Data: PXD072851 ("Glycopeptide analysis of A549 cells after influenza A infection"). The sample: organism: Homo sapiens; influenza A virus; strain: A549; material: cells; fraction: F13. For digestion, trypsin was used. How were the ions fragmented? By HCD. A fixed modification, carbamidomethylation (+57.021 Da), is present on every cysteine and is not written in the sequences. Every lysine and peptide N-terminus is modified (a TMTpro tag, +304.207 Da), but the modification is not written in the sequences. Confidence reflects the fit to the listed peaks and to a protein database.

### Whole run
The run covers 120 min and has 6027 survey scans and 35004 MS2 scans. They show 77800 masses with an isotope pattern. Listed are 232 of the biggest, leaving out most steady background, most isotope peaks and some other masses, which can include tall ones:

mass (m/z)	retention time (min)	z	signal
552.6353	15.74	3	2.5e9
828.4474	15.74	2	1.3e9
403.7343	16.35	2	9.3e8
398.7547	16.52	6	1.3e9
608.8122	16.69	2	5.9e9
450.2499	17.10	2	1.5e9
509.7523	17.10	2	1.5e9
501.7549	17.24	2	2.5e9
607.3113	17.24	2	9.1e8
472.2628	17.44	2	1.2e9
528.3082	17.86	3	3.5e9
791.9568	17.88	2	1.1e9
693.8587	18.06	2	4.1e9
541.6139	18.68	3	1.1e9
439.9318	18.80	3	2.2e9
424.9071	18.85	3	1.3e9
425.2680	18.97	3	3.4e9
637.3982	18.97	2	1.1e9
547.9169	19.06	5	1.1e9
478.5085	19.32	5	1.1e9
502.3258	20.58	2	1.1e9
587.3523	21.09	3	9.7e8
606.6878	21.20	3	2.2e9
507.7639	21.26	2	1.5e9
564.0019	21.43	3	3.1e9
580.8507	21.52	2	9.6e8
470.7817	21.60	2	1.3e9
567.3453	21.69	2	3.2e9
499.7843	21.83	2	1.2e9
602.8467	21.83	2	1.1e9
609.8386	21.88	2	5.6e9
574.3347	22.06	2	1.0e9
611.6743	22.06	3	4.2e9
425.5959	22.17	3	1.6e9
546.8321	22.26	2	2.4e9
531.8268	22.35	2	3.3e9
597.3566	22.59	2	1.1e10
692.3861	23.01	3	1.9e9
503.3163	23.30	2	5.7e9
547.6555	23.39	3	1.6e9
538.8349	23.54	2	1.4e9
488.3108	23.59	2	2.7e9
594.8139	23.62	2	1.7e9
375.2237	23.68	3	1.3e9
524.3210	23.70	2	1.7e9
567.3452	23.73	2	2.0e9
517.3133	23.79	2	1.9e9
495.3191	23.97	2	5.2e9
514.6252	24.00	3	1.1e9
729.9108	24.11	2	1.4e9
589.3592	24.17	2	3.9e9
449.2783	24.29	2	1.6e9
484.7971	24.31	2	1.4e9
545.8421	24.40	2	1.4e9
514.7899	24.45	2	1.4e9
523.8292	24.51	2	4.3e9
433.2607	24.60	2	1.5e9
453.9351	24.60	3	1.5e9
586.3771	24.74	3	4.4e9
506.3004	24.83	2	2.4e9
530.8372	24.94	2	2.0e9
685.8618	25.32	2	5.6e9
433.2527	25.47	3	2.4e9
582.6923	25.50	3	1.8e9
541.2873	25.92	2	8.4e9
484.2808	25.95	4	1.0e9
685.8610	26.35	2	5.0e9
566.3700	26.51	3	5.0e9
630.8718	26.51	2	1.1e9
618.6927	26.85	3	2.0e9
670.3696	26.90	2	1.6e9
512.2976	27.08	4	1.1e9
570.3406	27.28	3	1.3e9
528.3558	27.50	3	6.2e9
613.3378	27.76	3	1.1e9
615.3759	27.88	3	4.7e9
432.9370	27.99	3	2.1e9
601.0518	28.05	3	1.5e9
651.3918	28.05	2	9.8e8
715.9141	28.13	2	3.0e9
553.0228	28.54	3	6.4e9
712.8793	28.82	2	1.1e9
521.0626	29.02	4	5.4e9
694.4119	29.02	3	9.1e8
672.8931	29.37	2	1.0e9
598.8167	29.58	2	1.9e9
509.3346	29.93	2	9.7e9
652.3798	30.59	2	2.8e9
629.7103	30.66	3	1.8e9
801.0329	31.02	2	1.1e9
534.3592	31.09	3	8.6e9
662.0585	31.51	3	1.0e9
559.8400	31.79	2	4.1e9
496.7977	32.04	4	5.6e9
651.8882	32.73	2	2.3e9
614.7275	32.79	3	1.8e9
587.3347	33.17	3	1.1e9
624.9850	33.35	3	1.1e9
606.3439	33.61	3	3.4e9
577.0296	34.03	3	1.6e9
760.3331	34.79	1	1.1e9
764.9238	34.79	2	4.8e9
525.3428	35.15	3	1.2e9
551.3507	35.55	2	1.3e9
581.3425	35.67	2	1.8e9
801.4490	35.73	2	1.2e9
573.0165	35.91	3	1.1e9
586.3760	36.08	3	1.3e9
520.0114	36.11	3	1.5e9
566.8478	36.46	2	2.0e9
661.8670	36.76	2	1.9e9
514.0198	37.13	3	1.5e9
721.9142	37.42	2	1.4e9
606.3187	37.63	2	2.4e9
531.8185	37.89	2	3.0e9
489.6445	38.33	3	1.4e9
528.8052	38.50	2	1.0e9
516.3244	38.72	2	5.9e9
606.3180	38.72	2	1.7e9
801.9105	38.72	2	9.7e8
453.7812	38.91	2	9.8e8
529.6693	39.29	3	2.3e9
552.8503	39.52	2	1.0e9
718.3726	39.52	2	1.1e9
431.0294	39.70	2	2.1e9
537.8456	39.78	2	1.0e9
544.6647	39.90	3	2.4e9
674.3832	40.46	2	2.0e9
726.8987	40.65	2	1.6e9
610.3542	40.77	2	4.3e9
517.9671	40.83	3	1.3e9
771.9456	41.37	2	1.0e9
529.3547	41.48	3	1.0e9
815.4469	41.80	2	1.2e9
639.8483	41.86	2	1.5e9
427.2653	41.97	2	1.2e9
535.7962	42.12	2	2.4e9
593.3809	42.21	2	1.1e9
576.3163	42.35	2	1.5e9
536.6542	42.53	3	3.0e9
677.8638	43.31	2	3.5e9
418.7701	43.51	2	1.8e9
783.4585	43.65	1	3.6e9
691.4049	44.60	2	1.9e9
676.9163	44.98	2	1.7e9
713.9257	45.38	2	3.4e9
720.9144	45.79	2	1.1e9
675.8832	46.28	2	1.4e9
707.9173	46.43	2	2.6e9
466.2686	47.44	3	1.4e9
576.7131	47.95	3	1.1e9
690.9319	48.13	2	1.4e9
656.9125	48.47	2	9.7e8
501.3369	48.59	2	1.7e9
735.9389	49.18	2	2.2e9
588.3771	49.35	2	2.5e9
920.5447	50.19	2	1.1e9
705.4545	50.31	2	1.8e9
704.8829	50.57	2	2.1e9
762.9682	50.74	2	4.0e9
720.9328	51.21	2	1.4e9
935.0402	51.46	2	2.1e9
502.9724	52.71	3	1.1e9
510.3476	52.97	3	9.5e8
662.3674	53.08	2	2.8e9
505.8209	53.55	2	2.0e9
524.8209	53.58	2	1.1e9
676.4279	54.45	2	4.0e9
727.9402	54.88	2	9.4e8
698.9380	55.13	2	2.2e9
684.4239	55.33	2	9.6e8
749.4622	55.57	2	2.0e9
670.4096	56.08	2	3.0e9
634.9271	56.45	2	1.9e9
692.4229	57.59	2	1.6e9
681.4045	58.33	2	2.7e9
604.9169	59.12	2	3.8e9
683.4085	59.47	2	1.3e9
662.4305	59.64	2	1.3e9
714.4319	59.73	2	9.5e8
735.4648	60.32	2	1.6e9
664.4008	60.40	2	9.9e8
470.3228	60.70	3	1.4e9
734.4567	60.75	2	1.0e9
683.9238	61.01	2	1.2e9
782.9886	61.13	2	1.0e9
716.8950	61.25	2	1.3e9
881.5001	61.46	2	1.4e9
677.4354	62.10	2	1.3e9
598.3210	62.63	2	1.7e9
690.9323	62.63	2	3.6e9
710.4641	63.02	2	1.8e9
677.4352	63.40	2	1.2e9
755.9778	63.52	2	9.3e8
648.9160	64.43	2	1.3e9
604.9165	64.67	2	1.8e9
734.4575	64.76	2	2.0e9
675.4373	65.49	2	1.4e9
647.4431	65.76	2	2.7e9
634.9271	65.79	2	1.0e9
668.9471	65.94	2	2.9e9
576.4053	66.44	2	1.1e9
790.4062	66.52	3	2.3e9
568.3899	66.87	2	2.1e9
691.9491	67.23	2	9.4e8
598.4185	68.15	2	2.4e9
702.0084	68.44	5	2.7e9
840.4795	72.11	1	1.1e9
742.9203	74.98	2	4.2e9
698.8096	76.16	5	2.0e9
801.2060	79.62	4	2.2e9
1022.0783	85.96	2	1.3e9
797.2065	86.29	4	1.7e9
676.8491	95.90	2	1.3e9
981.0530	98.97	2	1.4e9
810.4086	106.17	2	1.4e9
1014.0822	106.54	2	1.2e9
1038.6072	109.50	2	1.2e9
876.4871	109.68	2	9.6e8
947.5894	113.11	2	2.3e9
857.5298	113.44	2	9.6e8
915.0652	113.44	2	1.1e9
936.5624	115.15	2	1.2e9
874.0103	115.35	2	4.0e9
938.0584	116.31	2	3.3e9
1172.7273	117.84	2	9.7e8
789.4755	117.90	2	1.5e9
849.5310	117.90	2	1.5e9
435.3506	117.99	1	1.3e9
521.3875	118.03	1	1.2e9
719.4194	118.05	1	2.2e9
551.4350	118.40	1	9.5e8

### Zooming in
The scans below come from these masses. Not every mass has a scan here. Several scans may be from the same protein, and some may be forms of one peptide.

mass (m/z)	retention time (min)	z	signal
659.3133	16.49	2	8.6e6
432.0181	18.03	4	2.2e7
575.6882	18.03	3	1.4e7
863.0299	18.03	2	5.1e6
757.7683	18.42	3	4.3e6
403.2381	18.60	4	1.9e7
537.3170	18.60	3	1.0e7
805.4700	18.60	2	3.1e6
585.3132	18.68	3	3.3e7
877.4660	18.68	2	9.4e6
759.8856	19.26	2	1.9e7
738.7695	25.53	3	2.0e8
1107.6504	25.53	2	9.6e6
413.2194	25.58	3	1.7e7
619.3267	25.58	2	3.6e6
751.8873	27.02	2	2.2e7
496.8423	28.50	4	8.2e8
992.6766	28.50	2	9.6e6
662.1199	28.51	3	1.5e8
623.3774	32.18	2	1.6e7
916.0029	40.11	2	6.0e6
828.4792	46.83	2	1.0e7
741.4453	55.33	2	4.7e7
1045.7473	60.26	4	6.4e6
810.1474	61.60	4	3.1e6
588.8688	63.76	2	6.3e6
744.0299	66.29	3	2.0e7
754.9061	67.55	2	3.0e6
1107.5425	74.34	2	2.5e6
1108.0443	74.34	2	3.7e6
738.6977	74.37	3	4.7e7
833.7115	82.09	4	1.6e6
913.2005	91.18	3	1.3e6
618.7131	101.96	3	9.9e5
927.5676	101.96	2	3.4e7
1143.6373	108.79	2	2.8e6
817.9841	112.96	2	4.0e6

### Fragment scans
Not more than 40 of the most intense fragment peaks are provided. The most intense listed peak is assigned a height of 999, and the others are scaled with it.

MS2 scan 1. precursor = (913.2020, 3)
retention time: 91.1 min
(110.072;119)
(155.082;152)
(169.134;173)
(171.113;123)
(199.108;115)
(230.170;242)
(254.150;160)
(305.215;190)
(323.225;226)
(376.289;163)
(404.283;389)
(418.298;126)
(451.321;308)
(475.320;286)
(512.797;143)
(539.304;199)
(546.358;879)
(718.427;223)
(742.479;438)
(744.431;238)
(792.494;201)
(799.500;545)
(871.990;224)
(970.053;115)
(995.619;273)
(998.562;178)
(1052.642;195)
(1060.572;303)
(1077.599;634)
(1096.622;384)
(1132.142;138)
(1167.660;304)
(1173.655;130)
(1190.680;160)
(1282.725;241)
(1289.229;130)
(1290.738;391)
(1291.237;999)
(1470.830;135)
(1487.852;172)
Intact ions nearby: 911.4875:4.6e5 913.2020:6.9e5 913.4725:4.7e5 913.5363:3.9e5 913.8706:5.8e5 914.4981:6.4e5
Call: VAAPVGPVGPTPTVLPMGAPVPRPR
Certainty: 0.90
From: Splicing factor 3B subunit 2 (SF3B2, Q13435)
Explained peaks: {"155.082": "GP internal", "171.113": "PT-CO internal", "199.108": "PT internal", "254.150": "PVG internal", "305.215": "whole tag", "376.289": "a1", "404.283": "b1", "475.320": "b2", "539.304": "y10²⁺", "546.358": "b3", "742.479": "b5", "744.431": "y14²⁺", "799.500": "b6", "871.990": "y17²⁺", "970.053": "y19²⁺", "995.619": "b8", "998.562": "y20²⁺", "1052.642": "b9", "1060.572": "y10-NH3", "1077.599": "y10", "1096.622": "y22²⁺", "1132.142": "y23²⁺", "1167.660": "y24²⁺", "1173.655": "y11-NH3", "1190.680": "y11", "1470.830": "y14-NH3", "1487.852": "y14"}

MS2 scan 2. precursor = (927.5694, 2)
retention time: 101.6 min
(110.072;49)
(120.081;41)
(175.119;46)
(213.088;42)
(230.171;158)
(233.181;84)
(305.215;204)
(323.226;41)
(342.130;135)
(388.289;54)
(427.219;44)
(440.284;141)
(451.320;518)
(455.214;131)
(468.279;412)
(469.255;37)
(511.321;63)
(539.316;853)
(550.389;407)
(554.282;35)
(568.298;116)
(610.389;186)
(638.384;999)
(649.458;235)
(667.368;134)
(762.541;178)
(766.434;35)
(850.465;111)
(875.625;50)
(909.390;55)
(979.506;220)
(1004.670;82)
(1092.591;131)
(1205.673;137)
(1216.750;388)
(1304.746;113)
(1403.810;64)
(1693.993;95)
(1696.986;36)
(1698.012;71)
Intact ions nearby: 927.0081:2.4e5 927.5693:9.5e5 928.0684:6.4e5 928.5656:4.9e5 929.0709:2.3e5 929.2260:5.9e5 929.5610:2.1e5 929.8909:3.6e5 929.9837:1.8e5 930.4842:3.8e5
Call: YAVPDEILVVK
Certainty: 0.99
From: Acetyl-coenzyme A synthetase 2-like, mitochondrial (ACSS1, Q9NUB1)
Explained peaks: {"213.088": "PD internal", "305.215": "whole tag", "342.130": "PDE internal", "440.284": "a1", "451.320": "y1", "455.214": "PDEI internal", "468.279": "b1", "511.321": "a2", "539.316": "b2", "550.389": "y2", "568.298": "PDEIL internal", "610.389": "a3", "638.384": "b3", "649.458": "y3", "667.368": "PDEILV internal", "762.541": "y4", "850.465": "b5", "875.625": "y5", "979.506": "b6", "1004.670": "y6", "1092.591": "b7", "1205.673": "b8", "1216.750": "y8", "1304.746": "b9", "1403.810": "b10"}

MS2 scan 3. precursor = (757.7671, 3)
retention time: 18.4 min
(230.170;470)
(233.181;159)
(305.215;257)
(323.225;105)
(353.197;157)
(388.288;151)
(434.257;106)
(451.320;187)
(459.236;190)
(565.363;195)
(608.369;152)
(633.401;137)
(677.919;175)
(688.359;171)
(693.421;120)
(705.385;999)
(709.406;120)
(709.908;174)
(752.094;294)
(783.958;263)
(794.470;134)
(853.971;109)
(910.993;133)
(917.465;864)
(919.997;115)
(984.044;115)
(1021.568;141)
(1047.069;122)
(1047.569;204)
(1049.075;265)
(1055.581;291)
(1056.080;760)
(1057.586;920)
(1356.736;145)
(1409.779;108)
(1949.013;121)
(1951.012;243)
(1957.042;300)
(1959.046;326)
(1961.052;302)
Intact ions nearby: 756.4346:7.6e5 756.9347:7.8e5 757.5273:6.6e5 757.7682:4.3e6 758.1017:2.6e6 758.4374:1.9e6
Call: ERDPDKQTQNK
Certainty: 0.99
From: Histone-lysine N-methyltransferase SETD2 (SETD2, Q9BYW2)
Explained peaks: {"305.215": "whole tag", "353.197": "b3²⁺", "434.257": "b1", "451.320": "y1", "459.236": "b5²⁺", "565.363": "y2", "677.919": "y6²⁺", "688.359": "b3-NH3", "693.421": "y3", "705.385": "b3", "752.094": "precursor-NH3³⁺", "783.958": "y8²⁺", "794.470": "y4", "853.971": "b9²⁺", "910.993": "b10²⁺", "917.465": "b5"}

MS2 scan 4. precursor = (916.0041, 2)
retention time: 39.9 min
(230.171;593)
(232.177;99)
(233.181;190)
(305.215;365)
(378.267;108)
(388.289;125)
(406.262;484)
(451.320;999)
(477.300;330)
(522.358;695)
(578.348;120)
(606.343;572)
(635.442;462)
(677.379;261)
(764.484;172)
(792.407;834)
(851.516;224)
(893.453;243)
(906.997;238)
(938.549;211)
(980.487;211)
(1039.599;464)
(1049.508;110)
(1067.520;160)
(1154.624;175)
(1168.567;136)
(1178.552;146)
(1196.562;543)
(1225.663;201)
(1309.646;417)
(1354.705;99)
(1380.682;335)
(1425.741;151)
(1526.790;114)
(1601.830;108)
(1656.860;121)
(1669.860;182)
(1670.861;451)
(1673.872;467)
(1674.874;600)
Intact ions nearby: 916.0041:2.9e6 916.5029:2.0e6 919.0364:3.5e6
Call: TAEADTSSELAK
Certainty: 0.99
From: Histone-lysine N-methyltransferase SETD2 (SETD2, Q9BYW2)
Explained peaks: {"305.215": "whole tag", "378.267": "a1", "406.262": "b1", "451.320": "y1", "477.300": "b2", "522.358": "y2", "578.348": "a3", "606.343": "b3", "635.442": "y3", "677.379": "b4", "764.484": "y4", "792.407": "b5", "851.516": "y5", "893.453": "b6", "906.997": "precursor-H2O²⁺", "938.549": "y6", "980.487": "b7", "1039.599": "y7", "1049.508": "b8-H2O", "1067.520": "b8", "1154.624": "y8", "1168.567": "a9", "1178.552": "b9-H2O", "1196.562": "b9", "1225.663": "y9", "1309.646": "b10", "1354.705": "y10", "1380.682": "b11", "1425.741": "y11"}

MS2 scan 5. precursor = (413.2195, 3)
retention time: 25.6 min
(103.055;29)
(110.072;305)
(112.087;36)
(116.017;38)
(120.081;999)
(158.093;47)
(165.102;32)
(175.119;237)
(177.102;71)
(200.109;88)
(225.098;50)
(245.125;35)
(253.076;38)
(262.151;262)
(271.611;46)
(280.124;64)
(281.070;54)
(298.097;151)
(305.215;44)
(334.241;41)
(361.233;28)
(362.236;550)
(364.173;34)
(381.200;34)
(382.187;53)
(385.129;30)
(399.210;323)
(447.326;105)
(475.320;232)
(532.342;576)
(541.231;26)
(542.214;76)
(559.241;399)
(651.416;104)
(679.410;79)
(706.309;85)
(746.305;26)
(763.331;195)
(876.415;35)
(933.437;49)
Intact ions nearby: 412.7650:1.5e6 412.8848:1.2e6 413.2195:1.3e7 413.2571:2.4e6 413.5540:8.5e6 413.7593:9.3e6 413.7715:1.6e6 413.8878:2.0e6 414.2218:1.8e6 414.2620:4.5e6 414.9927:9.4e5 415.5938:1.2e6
Call: GLGFCHSR
Certainty: 0.99
From: Cyclin-dependent kinase 5 (CDK5, Q00535)
Explained peaks: {"110.072": "immonium H", "112.087": "immonium R-NH3", "120.081": "immonium F", "158.093": "y1-NH3", "175.119": "y1", "200.109": "y3²⁺", "225.098": "HS internal", "245.125": "y2-NH3", "262.151": "y2", "271.611": "y4-NH3²⁺", "280.124": "y4²⁺", "298.097": "CH internal", "305.215": "whole tag", "334.241": "a1", "362.236": "b1", "381.200": "y3-H2O", "382.187": "y3-NH3", "385.129": "CHS internal", "399.210": "y3", "447.326": "a2", "475.320": "b2", "532.342": "b3", "541.231": "y4-H2O", "542.214": "y4-NH3", "559.241": "y4", "651.416": "a4", "679.410": "b4", "706.309": "y5", "746.305": "y6-NH3", "763.331": "y6", "876.415": "y7"}

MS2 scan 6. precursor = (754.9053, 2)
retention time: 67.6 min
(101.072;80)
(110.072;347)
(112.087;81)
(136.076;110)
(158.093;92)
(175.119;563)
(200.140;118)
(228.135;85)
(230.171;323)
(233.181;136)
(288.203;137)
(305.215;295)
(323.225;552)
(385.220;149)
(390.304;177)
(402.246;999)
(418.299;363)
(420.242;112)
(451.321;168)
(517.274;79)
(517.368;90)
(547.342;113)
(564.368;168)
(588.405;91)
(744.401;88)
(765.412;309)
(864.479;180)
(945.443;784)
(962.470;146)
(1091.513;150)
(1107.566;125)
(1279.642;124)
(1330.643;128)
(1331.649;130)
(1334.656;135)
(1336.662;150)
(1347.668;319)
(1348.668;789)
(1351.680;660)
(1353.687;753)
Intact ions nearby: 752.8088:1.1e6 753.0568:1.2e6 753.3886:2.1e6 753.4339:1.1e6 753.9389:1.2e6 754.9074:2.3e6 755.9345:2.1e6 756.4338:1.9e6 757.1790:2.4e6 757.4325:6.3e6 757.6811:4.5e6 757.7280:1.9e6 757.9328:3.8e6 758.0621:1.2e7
Call: LEW[Dioxidation]VQDNIR
Certainty: 0.90
From: Pre-mRNA-processing factor 6 (PRPF6, O94906)
Explained peaks: {"101.072": "immonium Q", "112.087": "immonium R-NH3", "158.093": "y1-NH3", "175.119": "y1", "200.140": "VQ-CO internal", "228.135": "VQ internal", "288.203": "y2", "305.215": "whole tag", "385.220": "y3-NH3", "390.304": "a1", "402.246": "y3", "418.299": "b1", "517.274": "y4", "547.342": "b2", "744.401": "y6", "765.412": "b3", "864.479": "b4", "945.443": "y7-NH3", "962.470": "y7", "1091.513": "y8", "1107.566": "b6"}

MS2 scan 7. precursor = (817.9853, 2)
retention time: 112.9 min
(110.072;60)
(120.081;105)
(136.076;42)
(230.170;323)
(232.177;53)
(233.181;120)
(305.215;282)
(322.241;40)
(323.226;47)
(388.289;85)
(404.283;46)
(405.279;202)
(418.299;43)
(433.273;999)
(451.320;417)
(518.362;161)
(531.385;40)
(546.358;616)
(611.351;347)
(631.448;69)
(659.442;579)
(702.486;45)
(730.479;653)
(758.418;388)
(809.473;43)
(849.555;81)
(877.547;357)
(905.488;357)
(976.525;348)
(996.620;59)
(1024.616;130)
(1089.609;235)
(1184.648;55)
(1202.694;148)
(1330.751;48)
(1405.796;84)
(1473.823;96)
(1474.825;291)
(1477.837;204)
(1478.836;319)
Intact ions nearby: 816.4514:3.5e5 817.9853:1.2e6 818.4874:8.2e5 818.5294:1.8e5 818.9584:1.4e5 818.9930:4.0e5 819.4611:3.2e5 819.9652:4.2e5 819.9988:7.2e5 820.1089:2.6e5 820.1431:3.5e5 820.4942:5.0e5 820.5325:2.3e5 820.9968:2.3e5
Call: QILAFFCK
Certainty: 0.99
From: Peroxisomal succinyl-coenzyme A thioesterase (ACOT4, Q8N9L9)
Explained peaks: {"120.081": "immonium F", "305.215": "whole tag", "405.279": "a1", "433.273": "b1", "451.320": "y1", "518.362": "a2", "546.358": "b2", "611.351": "y2", "631.448": "a3", "659.442": "b3", "702.486": "a4", "730.479": "b4", "758.418": "y3", "809.473": "precursor-NH3²⁺", "849.555": "a5", "877.547": "b5", "905.488": "y4", "976.525": "y5", "996.620": "a6", "1024.616": "b6", "1089.609": "y6", "1184.648": "b7", "1202.694": "y7"}

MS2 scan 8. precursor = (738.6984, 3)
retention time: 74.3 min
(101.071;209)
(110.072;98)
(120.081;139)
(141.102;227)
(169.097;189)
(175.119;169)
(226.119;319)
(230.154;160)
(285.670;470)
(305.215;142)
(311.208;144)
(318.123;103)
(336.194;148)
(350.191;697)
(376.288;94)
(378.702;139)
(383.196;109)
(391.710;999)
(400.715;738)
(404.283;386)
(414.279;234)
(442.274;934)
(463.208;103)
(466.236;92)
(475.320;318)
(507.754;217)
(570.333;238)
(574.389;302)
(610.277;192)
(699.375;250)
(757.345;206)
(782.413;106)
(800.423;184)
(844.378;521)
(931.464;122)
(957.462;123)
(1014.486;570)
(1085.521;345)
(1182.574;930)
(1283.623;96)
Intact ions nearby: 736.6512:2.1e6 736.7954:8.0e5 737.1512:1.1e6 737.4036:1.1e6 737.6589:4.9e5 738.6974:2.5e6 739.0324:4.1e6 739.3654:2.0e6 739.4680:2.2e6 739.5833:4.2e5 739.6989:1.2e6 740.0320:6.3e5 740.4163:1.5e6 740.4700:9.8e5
Call: HQETMTPAGLSFFQCR
Certainty: 0.99
From: Large ribosomal subunit protein mL38 (MRPL38, Q96DV4)
Explained peaks: {"101.071": "immonium Q", "110.072": "immonium H", "120.081": "immonium F", "141.102": "PA-CO internal", "169.097": "PA internal", "175.119": "y1", "226.119": "PAG internal", "285.670": "b2²⁺", "305.215": "whole tag", "318.123": "y2-NH3", "350.191": "b3²⁺", "391.710": "b4-H2O²⁺", "400.715": "b4²⁺", "414.279": "a1", "442.274": "b1", "463.208": "y3", "466.236": "b5²⁺", "570.333": "b2", "610.277": "y4", "699.375": "b3", "757.345": "y5", "782.413": "b4-H2O", "800.423": "b4", "844.378": "y6", "931.464": "b5", "957.462": "y7", "1014.486": "y8", "1085.521": "y9", "1182.574": "y10", "1283.623": "y11"}

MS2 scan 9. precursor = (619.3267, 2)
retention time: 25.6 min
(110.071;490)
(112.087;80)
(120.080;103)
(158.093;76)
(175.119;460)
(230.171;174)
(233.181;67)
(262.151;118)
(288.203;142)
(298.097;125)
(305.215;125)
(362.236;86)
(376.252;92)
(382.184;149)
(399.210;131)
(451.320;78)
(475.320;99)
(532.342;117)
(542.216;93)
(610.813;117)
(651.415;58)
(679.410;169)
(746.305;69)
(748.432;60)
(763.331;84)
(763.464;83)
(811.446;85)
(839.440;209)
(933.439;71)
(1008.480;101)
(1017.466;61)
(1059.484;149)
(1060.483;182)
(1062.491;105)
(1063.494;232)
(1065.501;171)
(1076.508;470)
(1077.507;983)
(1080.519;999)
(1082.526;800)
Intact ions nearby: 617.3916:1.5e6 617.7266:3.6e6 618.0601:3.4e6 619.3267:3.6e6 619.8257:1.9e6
The same neutral mass as scan 5, at another charge and at about the same time. Shared peaks include that scan's b1, b2, b3, b4, y1, y2, y3 and y6.
Call: GLGFCHSR
Certainty: 0.99
From: Cyclin-dependent kinase 5 (CDK5, Q00535)
Explained peaks: {"110.071": "immonium H", "112.087": "immonium R-NH3", "120.080": "immonium F", "158.093": "y1-NH3", "175.119": "y1", "262.151": "y2", "305.215": "whole tag", "362.236": "b1", "382.184": "y3-NH3", "399.210": "y3", "475.320": "b2", "532.342": "b3", "542.216": "y4-NH3", "610.813": "precursor-NH3²⁺", "651.415": "a4", "679.410": "b4", "746.305": "y6-NH3", "763.331": "y6", "811.446": "a5", "839.440": "b5"}

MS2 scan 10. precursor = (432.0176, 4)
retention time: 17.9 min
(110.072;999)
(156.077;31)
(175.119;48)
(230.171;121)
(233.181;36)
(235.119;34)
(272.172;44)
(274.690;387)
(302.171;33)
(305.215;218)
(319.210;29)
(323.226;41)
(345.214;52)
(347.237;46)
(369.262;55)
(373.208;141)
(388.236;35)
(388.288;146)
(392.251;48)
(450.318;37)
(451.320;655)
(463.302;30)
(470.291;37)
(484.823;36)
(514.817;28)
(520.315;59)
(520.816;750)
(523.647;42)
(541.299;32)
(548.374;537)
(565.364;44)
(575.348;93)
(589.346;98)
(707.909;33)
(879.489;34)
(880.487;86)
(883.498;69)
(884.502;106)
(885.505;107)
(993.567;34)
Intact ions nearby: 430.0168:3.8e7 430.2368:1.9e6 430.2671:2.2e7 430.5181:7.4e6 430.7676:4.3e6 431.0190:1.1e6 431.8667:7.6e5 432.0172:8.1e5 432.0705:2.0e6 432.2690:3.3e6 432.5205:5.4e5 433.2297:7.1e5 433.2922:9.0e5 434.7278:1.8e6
Call: KSTDHPK
Certainty: 0.99
From: Histone H1.0 (H1-0, P07305)
Explained peaks: {"110.072": "immonium H", "235.119": "HP internal", "274.690": "y2²⁺", "305.215": "whole tag", "369.262": "b1²⁺", "451.320": "y1", "463.302": "b3²⁺", "520.816": "b4²⁺", "548.374": "y2", "589.346": "b5²⁺", "883.498": "y5-H2O"}

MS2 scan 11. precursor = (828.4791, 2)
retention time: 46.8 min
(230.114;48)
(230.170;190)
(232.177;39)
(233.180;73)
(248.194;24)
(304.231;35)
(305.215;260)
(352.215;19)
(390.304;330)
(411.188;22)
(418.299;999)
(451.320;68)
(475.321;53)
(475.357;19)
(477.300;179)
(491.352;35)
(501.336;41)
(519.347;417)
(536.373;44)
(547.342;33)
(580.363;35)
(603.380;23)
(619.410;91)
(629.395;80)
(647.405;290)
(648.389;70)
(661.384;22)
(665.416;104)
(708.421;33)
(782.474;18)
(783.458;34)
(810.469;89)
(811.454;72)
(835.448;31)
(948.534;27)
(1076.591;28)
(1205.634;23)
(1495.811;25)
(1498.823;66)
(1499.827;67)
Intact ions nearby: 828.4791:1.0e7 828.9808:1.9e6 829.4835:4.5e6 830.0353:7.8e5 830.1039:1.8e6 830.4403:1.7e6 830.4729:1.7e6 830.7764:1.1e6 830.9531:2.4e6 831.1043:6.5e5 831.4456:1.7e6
Call: LENSSLQEK
Certainty: 0.99
From: Hyaluronan mediated motility receptor (HMMR, O75330)
Explained peaks: {"305.215": "whole tag", "390.304": "a1", "418.299": "b1", "451.320": "y1", "519.347": "a2", "547.342": "b2", "580.363": "y2", "661.384": "b3", "708.421": "y3", "835.448": "b5", "948.534": "b6", "1076.591": "b7", "1205.634": "b8"}

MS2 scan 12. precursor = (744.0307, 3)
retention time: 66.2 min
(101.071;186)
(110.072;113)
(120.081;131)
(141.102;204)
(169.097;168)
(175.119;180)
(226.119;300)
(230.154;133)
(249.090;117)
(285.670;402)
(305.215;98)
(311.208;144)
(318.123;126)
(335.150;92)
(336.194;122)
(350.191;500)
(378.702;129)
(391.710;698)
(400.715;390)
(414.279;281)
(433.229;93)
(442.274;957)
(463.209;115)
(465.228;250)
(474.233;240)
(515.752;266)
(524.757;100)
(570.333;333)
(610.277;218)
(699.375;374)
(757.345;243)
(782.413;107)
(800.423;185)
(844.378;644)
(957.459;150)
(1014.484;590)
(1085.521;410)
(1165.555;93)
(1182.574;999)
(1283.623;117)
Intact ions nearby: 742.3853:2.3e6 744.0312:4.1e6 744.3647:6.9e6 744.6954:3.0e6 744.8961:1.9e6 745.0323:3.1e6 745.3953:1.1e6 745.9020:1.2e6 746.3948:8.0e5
Compared with scan 8, the neutral mass is about 16.00 Da heavier. Recurring here: that scan's y4, y5, y6, y7, y8, y9, y10 and y11. Moved by the same mass, divided by the ion's charge: that scan's b5²⁺ to 474.233.
Call: HQETM[Oxidation]TPAGLSFFQCR
Certainty: 0.99
From: Large ribosomal subunit protein mL38 (MRPL38, Q96DV4)
Explained peaks: {"101.071": "immonium Q", "110.072": "immonium H", "120.081": "immonium F", "141.102": "PA-CO internal", "169.097": "PA internal", "175.119": "y1", "226.119": "PAG internal", "249.090": "TM[Oxidation] internal", "285.670": "b2²⁺", "305.215": "whole tag", "318.123": "y2-NH3", "335.150": "y2", "350.191": "b3²⁺", "391.710": "b4-H2O²⁺", "400.715": "b4²⁺", "414.279": "a1", "442.274": "b1", "463.209": "y3", "465.228": "b5-H2O²⁺", "474.233": "b5²⁺", "515.752": "b6-H2O²⁺", "524.757": "b6²⁺", "570.333": "b2", "610.277": "y4", "699.375": "b3", "757.345": "y5", "782.413": "b4-H2O", "800.423": "b4", "844.378": "y6", "957.459": "y7", "1014.484": "y8", "1085.521": "y9", "1165.555": "y10-NH3", "1182.574": "y10", "1283.623": "y11"}

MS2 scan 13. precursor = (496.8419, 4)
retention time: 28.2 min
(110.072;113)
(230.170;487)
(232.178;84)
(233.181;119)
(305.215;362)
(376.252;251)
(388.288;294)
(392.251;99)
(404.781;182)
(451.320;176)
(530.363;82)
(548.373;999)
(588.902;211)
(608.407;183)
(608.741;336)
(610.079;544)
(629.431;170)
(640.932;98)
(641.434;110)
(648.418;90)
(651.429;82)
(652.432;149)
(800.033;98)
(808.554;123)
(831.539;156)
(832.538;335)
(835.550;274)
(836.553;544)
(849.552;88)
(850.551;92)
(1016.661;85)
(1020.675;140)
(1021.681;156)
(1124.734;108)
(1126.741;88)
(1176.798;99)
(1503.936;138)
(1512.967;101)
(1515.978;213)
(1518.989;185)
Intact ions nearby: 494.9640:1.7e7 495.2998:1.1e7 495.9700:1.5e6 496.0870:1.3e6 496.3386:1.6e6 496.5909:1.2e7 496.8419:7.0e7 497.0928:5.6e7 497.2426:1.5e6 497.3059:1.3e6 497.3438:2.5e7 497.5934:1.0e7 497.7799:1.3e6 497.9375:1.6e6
Call: AKPVKPK
Certainty: 0.99
From: Histone H1.0 (H1-0, P07305)
Explained peaks: {"305.215": "whole tag", "376.252": "b1", "404.781": "b2²⁺", "451.320": "y1", "530.363": "y2-H2O", "548.373": "y2", "588.902": "y5²⁺", "629.431": "KPV internal", "808.554": "b2", "1176.798": "y5"}

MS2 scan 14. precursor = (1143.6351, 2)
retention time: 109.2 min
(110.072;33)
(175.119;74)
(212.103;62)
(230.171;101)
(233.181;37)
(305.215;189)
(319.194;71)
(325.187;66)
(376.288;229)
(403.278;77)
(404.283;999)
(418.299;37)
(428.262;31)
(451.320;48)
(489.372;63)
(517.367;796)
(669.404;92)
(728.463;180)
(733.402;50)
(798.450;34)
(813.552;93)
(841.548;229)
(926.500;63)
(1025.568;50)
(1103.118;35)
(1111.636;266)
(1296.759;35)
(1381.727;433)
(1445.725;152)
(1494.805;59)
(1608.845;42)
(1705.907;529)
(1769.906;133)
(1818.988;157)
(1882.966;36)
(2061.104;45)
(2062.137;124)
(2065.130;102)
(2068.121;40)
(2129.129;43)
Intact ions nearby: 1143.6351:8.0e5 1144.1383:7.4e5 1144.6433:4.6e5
Call: VLPNLPCVVQEGAIVM[Oxidation]AR
Certainty: 0.90
From: Pyrroline-5-carboxylate reductase 3 (PYCR3, Q53H96)
Explained peaks: {"175.119": "y1", "212.103": "PN internal", "305.215": "whole tag", "325.187": "LPN internal", "376.288": "a1", "404.283": "b1", "428.262": "y4-CH4SO", "489.372": "a2", "517.367": "b2", "669.404": "y7-CH4SO", "728.463": "b4", "733.402": "y7", "798.450": "y8-CH4SO", "813.552": "a5", "841.548": "b5", "926.500": "y9-CH4SO", "1025.568": "y10-CH4SO", "1111.636": "precursor-CH4SO²⁺", "1296.759": "b9", "1381.727": "y13-CH4SO", "1445.725": "y13", "1494.805": "y14-CH4SO", "1608.845": "y15-CH4SO", "1705.907": "y16-CH4SO", "1769.906": "y16", "1818.988": "y17-CH4SO"}

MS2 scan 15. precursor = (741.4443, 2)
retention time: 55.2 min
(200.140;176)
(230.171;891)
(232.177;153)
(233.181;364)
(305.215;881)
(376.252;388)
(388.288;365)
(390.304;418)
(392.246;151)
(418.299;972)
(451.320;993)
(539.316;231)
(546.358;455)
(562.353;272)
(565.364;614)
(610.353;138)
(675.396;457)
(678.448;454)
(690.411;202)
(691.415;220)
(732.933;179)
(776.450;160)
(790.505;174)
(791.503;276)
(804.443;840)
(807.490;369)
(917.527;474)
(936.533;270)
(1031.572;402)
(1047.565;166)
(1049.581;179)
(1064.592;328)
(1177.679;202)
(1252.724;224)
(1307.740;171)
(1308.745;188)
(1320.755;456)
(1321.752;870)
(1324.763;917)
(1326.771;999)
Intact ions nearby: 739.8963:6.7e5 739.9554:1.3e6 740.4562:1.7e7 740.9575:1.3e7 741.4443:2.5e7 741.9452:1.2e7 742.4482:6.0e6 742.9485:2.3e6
Call: LQEELNK
Certainty: 0.60
Alternatives: IQEELNK (0.35)
Leucine and isoleucine cannot be told apart here.
From: Hyaluronan mediated motility receptor (HMMR, O75330) (or a close relative)
Explained peaks under the best match: {"305.215": "whole tag", "390.304": "a1", "418.299": "b1", "451.320": "y1", "546.358": "b2", "565.364": "y2", "675.396": "b3", "678.448": "y3", "732.933": "precursor-NH3²⁺", "776.450": "a4", "804.443": "b4", "807.490": "y4", "917.527": "b5", "936.533": "y5", "1031.572": "b6", "1047.565": "y6-NH3", "1064.592": "y6"}

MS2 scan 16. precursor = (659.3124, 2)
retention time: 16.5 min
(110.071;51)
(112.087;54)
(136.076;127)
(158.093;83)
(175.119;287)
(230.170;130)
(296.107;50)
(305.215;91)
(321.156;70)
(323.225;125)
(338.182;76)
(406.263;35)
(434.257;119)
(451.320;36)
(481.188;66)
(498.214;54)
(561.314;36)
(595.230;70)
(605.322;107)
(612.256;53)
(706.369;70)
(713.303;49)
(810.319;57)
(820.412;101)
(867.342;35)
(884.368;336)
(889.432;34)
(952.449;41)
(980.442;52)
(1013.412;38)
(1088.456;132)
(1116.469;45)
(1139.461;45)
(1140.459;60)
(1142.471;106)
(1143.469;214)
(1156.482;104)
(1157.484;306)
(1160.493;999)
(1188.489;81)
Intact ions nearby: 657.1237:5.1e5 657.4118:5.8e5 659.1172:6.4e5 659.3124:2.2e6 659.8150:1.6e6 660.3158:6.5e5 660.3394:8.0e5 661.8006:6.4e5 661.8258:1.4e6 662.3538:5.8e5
Call: EGNTNCYR
Certainty: 0.99
From: Hyaluronan mediated motility receptor (HMMR, O75330)
Explained peaks: {"112.087": "immonium R-NH3", "136.076": "immonium Y", "158.093": "y1-NH3", "175.119": "y1", "305.215": "whole tag", "321.156": "y2-NH3", "338.182": "y2", "406.263": "a1", "434.257": "b1", "481.188": "y3-NH3", "498.214": "y3", "595.230": "y4-NH3", "605.322": "b3", "612.256": "y4", "706.369": "b4", "713.303": "y5", "810.319": "y6-NH3", "820.412": "b5", "867.342": "y7-NH3", "884.368": "y7", "952.449": "a6", "980.442": "b6"}

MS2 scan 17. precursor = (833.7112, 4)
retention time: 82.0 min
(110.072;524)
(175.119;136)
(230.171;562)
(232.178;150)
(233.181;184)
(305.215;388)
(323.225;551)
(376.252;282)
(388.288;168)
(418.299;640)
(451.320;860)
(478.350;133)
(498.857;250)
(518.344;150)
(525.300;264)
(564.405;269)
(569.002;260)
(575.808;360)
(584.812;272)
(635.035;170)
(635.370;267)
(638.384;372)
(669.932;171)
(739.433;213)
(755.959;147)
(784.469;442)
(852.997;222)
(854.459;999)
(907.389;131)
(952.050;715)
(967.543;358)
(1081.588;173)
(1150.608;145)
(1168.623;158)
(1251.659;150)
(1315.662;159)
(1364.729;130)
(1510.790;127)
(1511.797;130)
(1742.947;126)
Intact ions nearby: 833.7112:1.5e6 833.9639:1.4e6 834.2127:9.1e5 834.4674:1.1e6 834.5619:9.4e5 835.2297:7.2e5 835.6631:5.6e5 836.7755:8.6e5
Call: GYLTDLNSM[Oxidation]IPTHGGDINDIKK as its M+1 isotope
Certainty: 0.98
From: Pre-mRNA-processing factor 6 (PRPF6, O94906)
Explained peaks: {"110.072": "immonium H", "305.215": "whole tag", "451.320": "y1", "498.857": "y3²⁺", "525.300": "b2", "569.002": "y10³⁺", "635.035": "y12³⁺", "635.370": "y12³⁺ M+1", "638.384": "b3", "669.932": "y6²⁺", "739.433": "b4", "755.959": "y8²⁺", "784.469": "y9²⁺", "852.997": "y10²⁺", "854.459": "b5", "952.050": "y12²⁺", "967.543": "b6", "1081.588": "b7", "1150.608": "b8-H2O", "1168.623": "b8", "1251.659": "b9-CH4SO", "1315.662": "b9"}

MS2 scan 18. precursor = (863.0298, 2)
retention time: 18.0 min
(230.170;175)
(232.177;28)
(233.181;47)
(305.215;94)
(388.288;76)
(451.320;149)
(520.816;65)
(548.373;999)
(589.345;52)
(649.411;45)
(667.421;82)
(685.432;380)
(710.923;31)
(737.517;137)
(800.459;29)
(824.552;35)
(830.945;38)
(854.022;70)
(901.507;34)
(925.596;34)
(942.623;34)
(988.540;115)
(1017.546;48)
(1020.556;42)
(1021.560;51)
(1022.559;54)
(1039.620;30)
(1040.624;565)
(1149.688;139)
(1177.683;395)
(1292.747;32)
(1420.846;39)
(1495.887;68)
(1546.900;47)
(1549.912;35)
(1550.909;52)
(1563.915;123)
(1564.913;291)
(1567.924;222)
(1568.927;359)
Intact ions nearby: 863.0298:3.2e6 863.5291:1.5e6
Same neutral mass as scan 10, in a different charge state and at about the same time. Shared peaks include scan 10's b4²⁺, b5²⁺, y1 and y2.
Call: KSTDHPK
Certainty: 0.99
From: Histone H1.0 (H1-0, P07305)
Explained peaks: {"305.215": "whole tag", "451.320": "y1", "520.816": "b4²⁺", "548.373": "y2", "589.345": "b5²⁺", "667.421": "y3-H2O", "685.432": "y3", "737.517": "b1", "800.459": "y4", "824.552": "b2", "854.022": "precursor-H2O²⁺", "901.507": "y5", "925.596": "b3", "988.540": "y6", "1040.624": "b4", "1149.688": "a5", "1177.683": "b5"}

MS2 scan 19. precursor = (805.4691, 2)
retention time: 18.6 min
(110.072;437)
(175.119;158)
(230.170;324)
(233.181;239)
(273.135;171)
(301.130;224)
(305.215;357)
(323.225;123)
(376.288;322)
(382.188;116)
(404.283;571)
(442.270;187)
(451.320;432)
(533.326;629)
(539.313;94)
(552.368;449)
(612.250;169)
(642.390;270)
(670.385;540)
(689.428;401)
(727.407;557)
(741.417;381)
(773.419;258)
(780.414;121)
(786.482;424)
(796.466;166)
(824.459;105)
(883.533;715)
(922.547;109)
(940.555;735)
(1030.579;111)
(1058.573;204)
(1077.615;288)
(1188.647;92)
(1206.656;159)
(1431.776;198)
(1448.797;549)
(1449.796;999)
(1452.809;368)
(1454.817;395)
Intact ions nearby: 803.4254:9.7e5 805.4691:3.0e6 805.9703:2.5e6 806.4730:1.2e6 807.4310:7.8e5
Call: VEHGPPHTK
Certainty: 0.99
From: Solute carrier family 12 member 7 (SLC12A7, Q9Y666)
Explained peaks: {"110.072": "immonium H", "305.215": "whole tag", "376.288": "a1", "404.283": "b1", "442.270": "y5²⁺", "451.320": "y1", "533.326": "b2", "539.313": "y7²⁺", "552.368": "y2", "642.390": "a3", "670.385": "b3", "689.428": "y3", "727.407": "b4", "786.482": "y4", "796.466": "precursor-H2O²⁺", "824.459": "b5", "883.533": "y5", "922.547": "y6-H2O", "940.555": "y6", "1030.579": "a7", "1058.573": "b7", "1077.615": "y7", "1188.647": "y8-H2O", "1206.656": "y8"}

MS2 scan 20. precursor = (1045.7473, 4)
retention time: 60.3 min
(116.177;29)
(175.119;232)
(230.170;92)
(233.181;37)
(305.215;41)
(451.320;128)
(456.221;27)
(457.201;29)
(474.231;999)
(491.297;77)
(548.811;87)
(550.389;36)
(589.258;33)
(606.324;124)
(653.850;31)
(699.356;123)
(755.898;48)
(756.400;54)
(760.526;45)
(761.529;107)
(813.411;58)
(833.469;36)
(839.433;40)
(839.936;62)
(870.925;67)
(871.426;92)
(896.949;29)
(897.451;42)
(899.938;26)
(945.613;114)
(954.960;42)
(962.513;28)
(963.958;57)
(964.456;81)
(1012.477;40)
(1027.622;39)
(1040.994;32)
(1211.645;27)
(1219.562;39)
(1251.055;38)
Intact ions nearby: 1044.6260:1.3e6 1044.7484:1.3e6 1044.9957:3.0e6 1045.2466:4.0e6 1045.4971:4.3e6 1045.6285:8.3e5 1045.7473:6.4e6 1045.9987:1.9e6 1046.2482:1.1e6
Call: KEDDDGEIDDGEIDDDDLEEGEVKDPSDR as its M+3 isotope
Certainty: 0.99
From: Zinc finger CCCH domain-containing protein 18 (ZC3H18, Q86VM9)
Explained peaks: {"175.119": "y1", "305.215": "whole tag", "456.221": "y4-H2O", "457.201": "y4-NH3", "474.231": "y4", "491.297": "b3²⁺", "548.811": "b4²⁺", "589.258": "y5", "606.324": "b5²⁺", "653.850": "y9²⁺", "699.356": "b7²⁺", "755.898": "b8²⁺", "756.400": "b8²⁺ M+1", "813.411": "b9²⁺", "839.433": "y12²⁺", "839.936": "y12²⁺ M+1", "870.925": "b10²⁺", "871.426": "b10²⁺ M+1", "896.949": "y13²⁺", "897.451": "y13²⁺ M+1", "954.960": "b12-H2O²⁺", "963.958": "b12²⁺", "964.456": "b12²⁺ M+1", "1211.645": "b5"}

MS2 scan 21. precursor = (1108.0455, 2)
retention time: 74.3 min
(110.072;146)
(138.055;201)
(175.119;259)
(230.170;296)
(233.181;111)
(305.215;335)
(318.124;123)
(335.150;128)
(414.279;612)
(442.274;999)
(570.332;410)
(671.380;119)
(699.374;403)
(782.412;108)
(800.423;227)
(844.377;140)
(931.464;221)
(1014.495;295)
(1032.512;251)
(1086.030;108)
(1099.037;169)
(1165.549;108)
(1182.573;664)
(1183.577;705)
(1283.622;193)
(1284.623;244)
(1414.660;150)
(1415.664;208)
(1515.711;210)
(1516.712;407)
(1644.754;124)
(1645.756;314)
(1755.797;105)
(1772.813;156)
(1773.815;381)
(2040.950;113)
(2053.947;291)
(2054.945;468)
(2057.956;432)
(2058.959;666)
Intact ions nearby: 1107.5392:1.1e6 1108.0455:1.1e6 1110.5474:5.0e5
Call: HQETMTPAGLSFFQCR as its M+1 isotope
Certainty: 0.99
From: Large ribosomal subunit protein mL38 (MRPL38, Q96DV4)
Explained peaks: {"110.072": "immonium H", "175.119": "y1", "305.215": "whole tag", "318.124": "y2-NH3", "335.150": "y2", "414.279": "a1", "442.274": "b1", "570.332": "b2", "671.380": "a3", "699.374": "b3", "782.412": "b4-H2O", "800.423": "b4", "844.377": "y6", "931.464": "b5", "1032.512": "b6", "1099.037": "precursor-NH3²⁺", "1165.549": "y10-NH3", "1182.573": "y10", "1183.577": "b8-NH3", "1283.622": "y11", "1284.623": "y11 M+1", "1414.660": "y12", "1415.664": "y12 M+1", "1515.711": "y13", "1516.712": "y13 M+1", "1644.754": "y14", "1645.756": "y14 M+1", "1755.797": "y15-NH3", "1772.813": "y15", "1773.815": "y15 M+1"}

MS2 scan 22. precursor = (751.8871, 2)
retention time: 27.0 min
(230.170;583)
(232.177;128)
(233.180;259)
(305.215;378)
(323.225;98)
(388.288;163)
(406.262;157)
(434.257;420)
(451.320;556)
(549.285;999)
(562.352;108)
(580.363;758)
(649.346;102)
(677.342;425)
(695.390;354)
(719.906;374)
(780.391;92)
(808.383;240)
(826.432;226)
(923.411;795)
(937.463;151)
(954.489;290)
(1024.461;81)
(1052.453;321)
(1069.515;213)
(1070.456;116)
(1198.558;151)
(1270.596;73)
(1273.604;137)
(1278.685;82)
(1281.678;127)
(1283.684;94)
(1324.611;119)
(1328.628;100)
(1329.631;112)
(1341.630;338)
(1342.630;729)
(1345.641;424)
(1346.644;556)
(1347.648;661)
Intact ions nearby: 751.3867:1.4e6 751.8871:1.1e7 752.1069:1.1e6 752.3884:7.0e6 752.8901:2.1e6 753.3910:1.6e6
Call: EDQMDEK
Certainty: 0.99
From: GPI-anchor transamidase (PIGK, Q92643)
Explained peaks: {"305.215": "whole tag", "406.262": "a1", "434.257": "b1", "451.320": "y1", "549.285": "b2", "562.352": "y2-H2O", "580.363": "y2", "649.346": "a3", "677.342": "b3", "695.390": "y3", "780.391": "a4", "808.383": "b4", "826.432": "y4", "923.411": "b5", "937.463": "y5-NH3", "954.489": "y5", "1024.461": "a6", "1052.453": "b6", "1069.515": "y6"}

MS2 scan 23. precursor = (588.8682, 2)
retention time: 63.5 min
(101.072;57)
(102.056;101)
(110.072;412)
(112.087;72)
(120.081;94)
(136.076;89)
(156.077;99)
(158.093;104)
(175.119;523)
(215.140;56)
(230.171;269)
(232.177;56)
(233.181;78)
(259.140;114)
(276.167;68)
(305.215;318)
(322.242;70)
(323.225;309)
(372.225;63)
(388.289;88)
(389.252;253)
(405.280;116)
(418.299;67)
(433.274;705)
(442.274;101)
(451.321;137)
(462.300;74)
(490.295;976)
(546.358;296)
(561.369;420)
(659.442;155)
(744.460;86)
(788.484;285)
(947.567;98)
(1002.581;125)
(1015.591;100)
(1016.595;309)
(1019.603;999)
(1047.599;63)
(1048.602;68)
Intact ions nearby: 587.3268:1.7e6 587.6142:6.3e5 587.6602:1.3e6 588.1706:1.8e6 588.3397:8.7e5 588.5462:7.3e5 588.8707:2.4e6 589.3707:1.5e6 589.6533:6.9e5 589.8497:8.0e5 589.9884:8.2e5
Call: QLIELTR
Certainty: 0.99
From: Hyaluronan mediated motility receptor (HMMR, O75330)
Explained peaks: {"101.072": "immonium Q", "102.056": "immonium E", "112.087": "immonium R-NH3", "158.093": "y1-NH3", "175.119": "y1", "259.140": "y2-NH3", "276.167": "y2", "305.215": "whole tag", "372.225": "y3-NH3", "389.252": "y3", "405.280": "a1", "433.274": "b1", "546.358": "b2", "659.442": "b3", "744.460": "y6", "788.484": "b4"}

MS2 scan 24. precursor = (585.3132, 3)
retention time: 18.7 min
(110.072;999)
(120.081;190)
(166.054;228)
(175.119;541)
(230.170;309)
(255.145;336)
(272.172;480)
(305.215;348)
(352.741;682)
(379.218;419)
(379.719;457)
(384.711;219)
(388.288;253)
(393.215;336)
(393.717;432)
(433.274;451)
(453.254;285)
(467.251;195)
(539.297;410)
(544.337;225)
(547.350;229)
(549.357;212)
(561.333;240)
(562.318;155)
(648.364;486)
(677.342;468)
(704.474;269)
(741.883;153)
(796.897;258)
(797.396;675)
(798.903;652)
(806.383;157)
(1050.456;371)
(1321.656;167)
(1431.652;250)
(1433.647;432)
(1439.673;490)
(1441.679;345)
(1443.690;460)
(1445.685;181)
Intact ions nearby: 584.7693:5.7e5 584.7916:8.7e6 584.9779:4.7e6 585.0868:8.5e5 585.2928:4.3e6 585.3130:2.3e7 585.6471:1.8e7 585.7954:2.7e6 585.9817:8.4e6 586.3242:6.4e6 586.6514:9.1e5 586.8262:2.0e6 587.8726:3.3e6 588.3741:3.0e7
Call: QEDEEDKPR
Certainty: 0.99
From: Solute carrier family 38 member 10 (SLC38A10, Q9HBR0)
Explained peaks: {"175.119": "y1", "255.145": "y2-NH3", "272.172": "y2", "305.215": "whole tag", "352.741": "y3²⁺", "433.274": "b1", "539.297": "y6²⁺", "562.318": "b2", "677.342": "b3", "704.474": "y3", "741.883": "b7²⁺", "806.383": "b4", "1050.456": "b6", "1321.656": "y8"}

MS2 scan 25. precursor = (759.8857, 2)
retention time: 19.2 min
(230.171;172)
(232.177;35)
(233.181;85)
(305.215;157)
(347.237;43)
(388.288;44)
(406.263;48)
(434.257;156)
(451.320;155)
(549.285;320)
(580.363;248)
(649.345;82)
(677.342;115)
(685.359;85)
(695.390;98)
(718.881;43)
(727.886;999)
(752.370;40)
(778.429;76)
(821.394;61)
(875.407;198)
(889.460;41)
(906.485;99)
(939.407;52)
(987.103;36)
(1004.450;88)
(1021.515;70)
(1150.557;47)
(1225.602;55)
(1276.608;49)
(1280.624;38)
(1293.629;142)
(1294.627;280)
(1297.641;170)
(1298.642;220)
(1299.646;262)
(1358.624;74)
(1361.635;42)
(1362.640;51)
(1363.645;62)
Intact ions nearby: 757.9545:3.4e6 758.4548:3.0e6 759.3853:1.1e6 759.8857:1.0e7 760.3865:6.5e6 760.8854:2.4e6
Relative to scan 22, this peptide measures about 16.00 Da heavier. The peaks in common include that scan's b1, b2, b3, y1, y2 and y3. Shifted by that mass: scan 22's b5 to 939.407.
Call: EDQM[Oxidation]DEK
Certainty: 0.99
From: GPI-anchor transamidase (PIGK, Q92643)
Explained peaks: {"305.215": "whole tag", "406.263": "a1", "434.257": "b1", "451.320": "y1", "549.285": "b2", "580.363": "y2", "649.345": "a3", "677.342": "b3", "695.390": "y3", "727.886": "precursor-CH4SO²⁺", "778.429": "y4-CH4SO", "875.407": "b5-CH4SO", "906.485": "y5-CH4SO", "939.407": "b5", "1004.450": "b6-CH4SO", "1021.515": "y6-CH4SO"}

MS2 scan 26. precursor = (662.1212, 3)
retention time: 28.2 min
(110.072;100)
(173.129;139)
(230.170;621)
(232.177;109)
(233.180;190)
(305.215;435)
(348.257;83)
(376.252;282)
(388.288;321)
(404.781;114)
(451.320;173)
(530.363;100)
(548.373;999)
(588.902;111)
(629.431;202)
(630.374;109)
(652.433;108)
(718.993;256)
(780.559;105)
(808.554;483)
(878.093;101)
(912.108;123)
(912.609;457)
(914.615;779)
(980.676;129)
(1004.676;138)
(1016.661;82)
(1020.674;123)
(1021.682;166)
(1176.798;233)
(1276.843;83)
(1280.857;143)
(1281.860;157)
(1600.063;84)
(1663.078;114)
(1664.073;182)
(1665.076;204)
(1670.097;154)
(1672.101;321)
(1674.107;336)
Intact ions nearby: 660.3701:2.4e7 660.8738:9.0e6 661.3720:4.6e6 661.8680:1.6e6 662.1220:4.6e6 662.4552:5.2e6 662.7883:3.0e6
Same neutral mass as scan 13, in a different charge state and at about the same time. Shared peaks include scan 13's b1, b2, b2²⁺, y1, y2, y5 and y5²⁺.
Call: AKPVKPK
Certainty: 0.99
From: Histone H1.0 (H1-0, P07305)
Explained peaks: {"305.215": "whole tag", "348.257": "a1", "376.252": "b1", "404.781": "b2²⁺", "451.320": "y1", "530.363": "y2-H2O", "548.373": "y2", "588.902": "y5²⁺", "629.431": "KPV internal", "718.993": "b5²⁺", "780.559": "a2", "808.554": "b2", "980.676": "y3", "1004.676": "b4", "1176.798": "y5"}

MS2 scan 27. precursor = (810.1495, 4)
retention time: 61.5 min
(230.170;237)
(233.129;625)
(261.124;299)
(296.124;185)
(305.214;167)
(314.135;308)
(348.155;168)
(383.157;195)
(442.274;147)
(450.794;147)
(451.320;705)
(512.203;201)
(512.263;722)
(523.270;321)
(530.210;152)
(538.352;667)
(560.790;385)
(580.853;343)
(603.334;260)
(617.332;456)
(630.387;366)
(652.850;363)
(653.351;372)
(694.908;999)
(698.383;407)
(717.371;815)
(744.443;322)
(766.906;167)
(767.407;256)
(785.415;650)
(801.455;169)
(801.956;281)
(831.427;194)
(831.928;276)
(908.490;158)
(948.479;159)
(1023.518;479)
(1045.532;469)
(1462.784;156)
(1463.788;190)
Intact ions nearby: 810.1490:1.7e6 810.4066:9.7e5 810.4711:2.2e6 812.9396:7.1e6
Call: HTHLDDPIAEVEPTDSEPYSCSK as its M+2 isotope
Certainty: 0.99
From: Rap guanine nucleotide exchange factor 6 (RAPGEF6, Q8TEU7)
Explained peaks: {"233.129": "PY-CO internal", "261.124": "PY internal", "296.124": "PTD-H2O internal", "305.214": "whole tag", "314.135": "PTD internal", "348.155": "PYS internal", "442.274": "b1", "451.320": "y1", "512.263": "b6²⁺", "523.270": "y6²⁺", "530.210": "PTDSE internal", "538.352": "y2", "560.790": "b7²⁺", "617.332": "b8²⁺", "652.850": "b9²⁺", "653.351": "b9²⁺ M+1", "698.383": "y3", "717.371": "b10²⁺", "766.906": "b11²⁺", "767.407": "y4-H2O", "785.415": "y4", "831.427": "b12²⁺", "831.928": "b12²⁺ M+1", "908.490": "b5", "948.479": "y5", "1023.518": "b6", "1045.532": "y6"}

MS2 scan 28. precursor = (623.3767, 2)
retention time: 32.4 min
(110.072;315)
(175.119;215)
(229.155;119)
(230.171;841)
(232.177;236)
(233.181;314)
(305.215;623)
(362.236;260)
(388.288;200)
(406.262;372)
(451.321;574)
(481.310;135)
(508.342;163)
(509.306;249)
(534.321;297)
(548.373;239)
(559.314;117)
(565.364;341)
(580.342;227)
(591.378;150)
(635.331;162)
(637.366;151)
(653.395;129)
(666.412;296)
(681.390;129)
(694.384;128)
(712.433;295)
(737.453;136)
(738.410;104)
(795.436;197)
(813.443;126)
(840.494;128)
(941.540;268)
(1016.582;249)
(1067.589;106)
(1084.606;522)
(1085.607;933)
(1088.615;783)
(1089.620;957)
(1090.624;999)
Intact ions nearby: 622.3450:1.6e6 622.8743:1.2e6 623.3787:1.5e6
Call: GFAGGTK
Certainty: 0.99
From: Tuftelin-interacting protein 11 (TFIP11, Q9UBB9)
Explained peaks: {"305.215": "whole tag", "362.236": "b1", "451.321": "y1", "481.310": "a2", "509.306": "b2", "580.342": "b3", "591.378": "y3-H2O", "637.366": "b4", "666.412": "y4", "694.384": "b5", "737.453": "y5", "795.436": "b6"}

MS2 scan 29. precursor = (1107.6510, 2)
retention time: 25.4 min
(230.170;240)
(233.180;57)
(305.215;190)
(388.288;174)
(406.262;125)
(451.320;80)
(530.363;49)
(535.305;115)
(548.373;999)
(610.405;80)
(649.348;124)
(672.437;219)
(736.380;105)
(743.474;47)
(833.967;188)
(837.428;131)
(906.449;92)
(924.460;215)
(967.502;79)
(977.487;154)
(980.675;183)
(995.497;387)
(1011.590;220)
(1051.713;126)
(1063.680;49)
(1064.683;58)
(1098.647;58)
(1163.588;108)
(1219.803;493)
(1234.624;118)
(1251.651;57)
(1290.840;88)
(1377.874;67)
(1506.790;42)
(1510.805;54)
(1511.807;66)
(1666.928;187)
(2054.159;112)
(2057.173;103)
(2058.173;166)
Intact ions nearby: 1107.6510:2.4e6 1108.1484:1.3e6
Call: TENSTSAPAAKPK
Certainty: 0.99
From: Histone H1.0 (H1-0, P07305)
Explained peaks: {"305.215": "whole tag", "406.262": "b1", "451.320": "y1", "530.363": "y2-H2O", "535.305": "b2", "548.373": "y2", "610.405": "y6²⁺", "649.348": "b3", "672.437": "PAAK internal", "736.380": "b4", "833.967": "b11²⁺", "837.428": "b5", "906.449": "b6-H2O", "924.460": "b6", "967.502": "a7", "977.487": "b7-H2O", "980.675": "y3", "995.497": "b7", "1051.713": "y4", "1098.647": "precursor-H2O²⁺", "1163.588": "b9", "1219.803": "y6", "1234.624": "b10", "1290.840": "y7", "1377.874": "y8", "1666.928": "b11"}

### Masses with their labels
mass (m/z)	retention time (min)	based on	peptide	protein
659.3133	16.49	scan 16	EGNTNCYR	HMMR
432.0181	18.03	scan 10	KSTDHPK	H1-0
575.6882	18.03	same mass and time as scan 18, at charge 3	KSTDHPK	H1-0
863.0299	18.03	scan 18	KSTDHPK	H1-0
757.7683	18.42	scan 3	ERDPDKQTQNK	SETD2
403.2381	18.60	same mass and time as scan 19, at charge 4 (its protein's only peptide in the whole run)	VEHGPPHTK	SLC12A7 (rests on one peptide)
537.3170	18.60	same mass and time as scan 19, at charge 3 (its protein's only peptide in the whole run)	VEHGPPHTK	SLC12A7 (rests on one peptide)
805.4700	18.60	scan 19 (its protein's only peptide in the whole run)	VEHGPPHTK	SLC12A7 (rests on one peptide)
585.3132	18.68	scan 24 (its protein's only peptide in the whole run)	QEDEEDKPR	SLC38A10 (rests on one peptide)
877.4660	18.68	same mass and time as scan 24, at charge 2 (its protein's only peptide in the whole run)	QEDEEDKPR	SLC38A10 (rests on one peptide)
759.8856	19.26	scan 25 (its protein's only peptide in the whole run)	EDQM[Oxidation]DEK	PIGK (rests on one peptide)
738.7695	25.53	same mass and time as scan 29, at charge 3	TENSTSAPAAKPK	H1-0
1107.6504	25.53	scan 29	TENSTSAPAAKPK	H1-0
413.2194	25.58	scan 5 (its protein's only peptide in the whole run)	GLGFCHSR	CDK5 (rests on one peptide)
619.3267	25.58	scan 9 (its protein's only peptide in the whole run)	GLGFCHSR	CDK5 (rests on one peptide)
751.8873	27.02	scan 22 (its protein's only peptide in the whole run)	EDQMDEK	PIGK (rests on one peptide)
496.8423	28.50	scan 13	AKPVKPK	H1-0
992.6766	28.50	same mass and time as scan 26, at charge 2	AKPVKPK	H1-0
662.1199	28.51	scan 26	AKPVKPK	H1-0
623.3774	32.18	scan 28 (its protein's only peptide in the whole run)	GFAGGTK	TFIP11 (rests on one peptide)
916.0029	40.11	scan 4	TAEADTSSELAK	SETD2
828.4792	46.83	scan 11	LENSSLQEK	HMMR
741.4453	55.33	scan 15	LQEELNK (I or L uncertain)	HMMR (or a close relative)
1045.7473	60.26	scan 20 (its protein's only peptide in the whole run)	KEDDDGEIDDGEIDDDDLEEGEVKDPSDR as its M+3 isotope	ZC3H18 (rests on one peptide)
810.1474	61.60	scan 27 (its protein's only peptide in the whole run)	HTHLDDPIAEVEPTDSEPYSCSK as its M+2 isotope	RAPGEF6 (rests on one peptide)
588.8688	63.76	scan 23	QLIELTR	HMMR
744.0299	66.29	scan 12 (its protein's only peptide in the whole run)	HQETM[Oxidation]TPAGLSFFQCR	MRPL38 (rests on one peptide)
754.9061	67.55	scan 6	LEW[Dioxidation]VQDNIR	PRPF6
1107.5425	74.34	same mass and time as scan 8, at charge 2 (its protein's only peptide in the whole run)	HQETMTPAGLSFFQCR	MRPL38 (rests on one peptide)
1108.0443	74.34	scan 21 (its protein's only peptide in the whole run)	HQETMTPAGLSFFQCR as its M+1 isotope	MRPL38 (rests on one peptide)
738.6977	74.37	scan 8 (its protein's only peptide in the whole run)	HQETMTPAGLSFFQCR	MRPL38 (rests on one peptide)
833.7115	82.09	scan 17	GYLTDLNSM[Oxidation]IPTHGGDINDIKK as its M+1 isotope	PRPF6
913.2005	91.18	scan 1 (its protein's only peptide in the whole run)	VAAPVGPVGPTPTVLPMGAPVPRPR	SF3B2 (rests on one peptide)
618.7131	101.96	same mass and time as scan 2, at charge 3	YAVPDEILVVK	ACSS1
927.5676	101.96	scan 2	YAVPDEILVVK	ACSS1
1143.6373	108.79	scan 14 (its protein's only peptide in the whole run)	VLPNLPCVVQEGAIVM[Oxidation]AR	PYCR3 (rests on one peptide)
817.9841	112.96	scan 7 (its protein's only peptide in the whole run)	QILAFFCK	ACOT4 (rests on one peptide)

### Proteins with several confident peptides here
- Scans 3 and 4: 2 peptides of Histone-lysine N-methyltransferase SETD2 (SETD2, Q9BYW2). These scans cover residues 2062-2072 and 2457-2468 of its 2564 residues.
- Scans 6 and 17: 2 peptides of Pre-mRNA-processing factor 6 (PRPF6, O94906). These scans cover residues 272-293 and 684-692 of its 941 residues.
- Scans 10, 13, 18, 26 and 29: 3 peptides of Histone H1.0 (H1-0, P07305). These scans cover residues 2-14, 21-27 and 176-182 of its 194 residues.
- Scans 11, 15, 16 and 23: 4 peptides of Hyaluronan mediated motility receptor (HMMR, O75330). These scans cover residues 139-145, 475-483, 672-678 and 707-714 of its 724 residues. 1 of the peptides could also come from a close relative.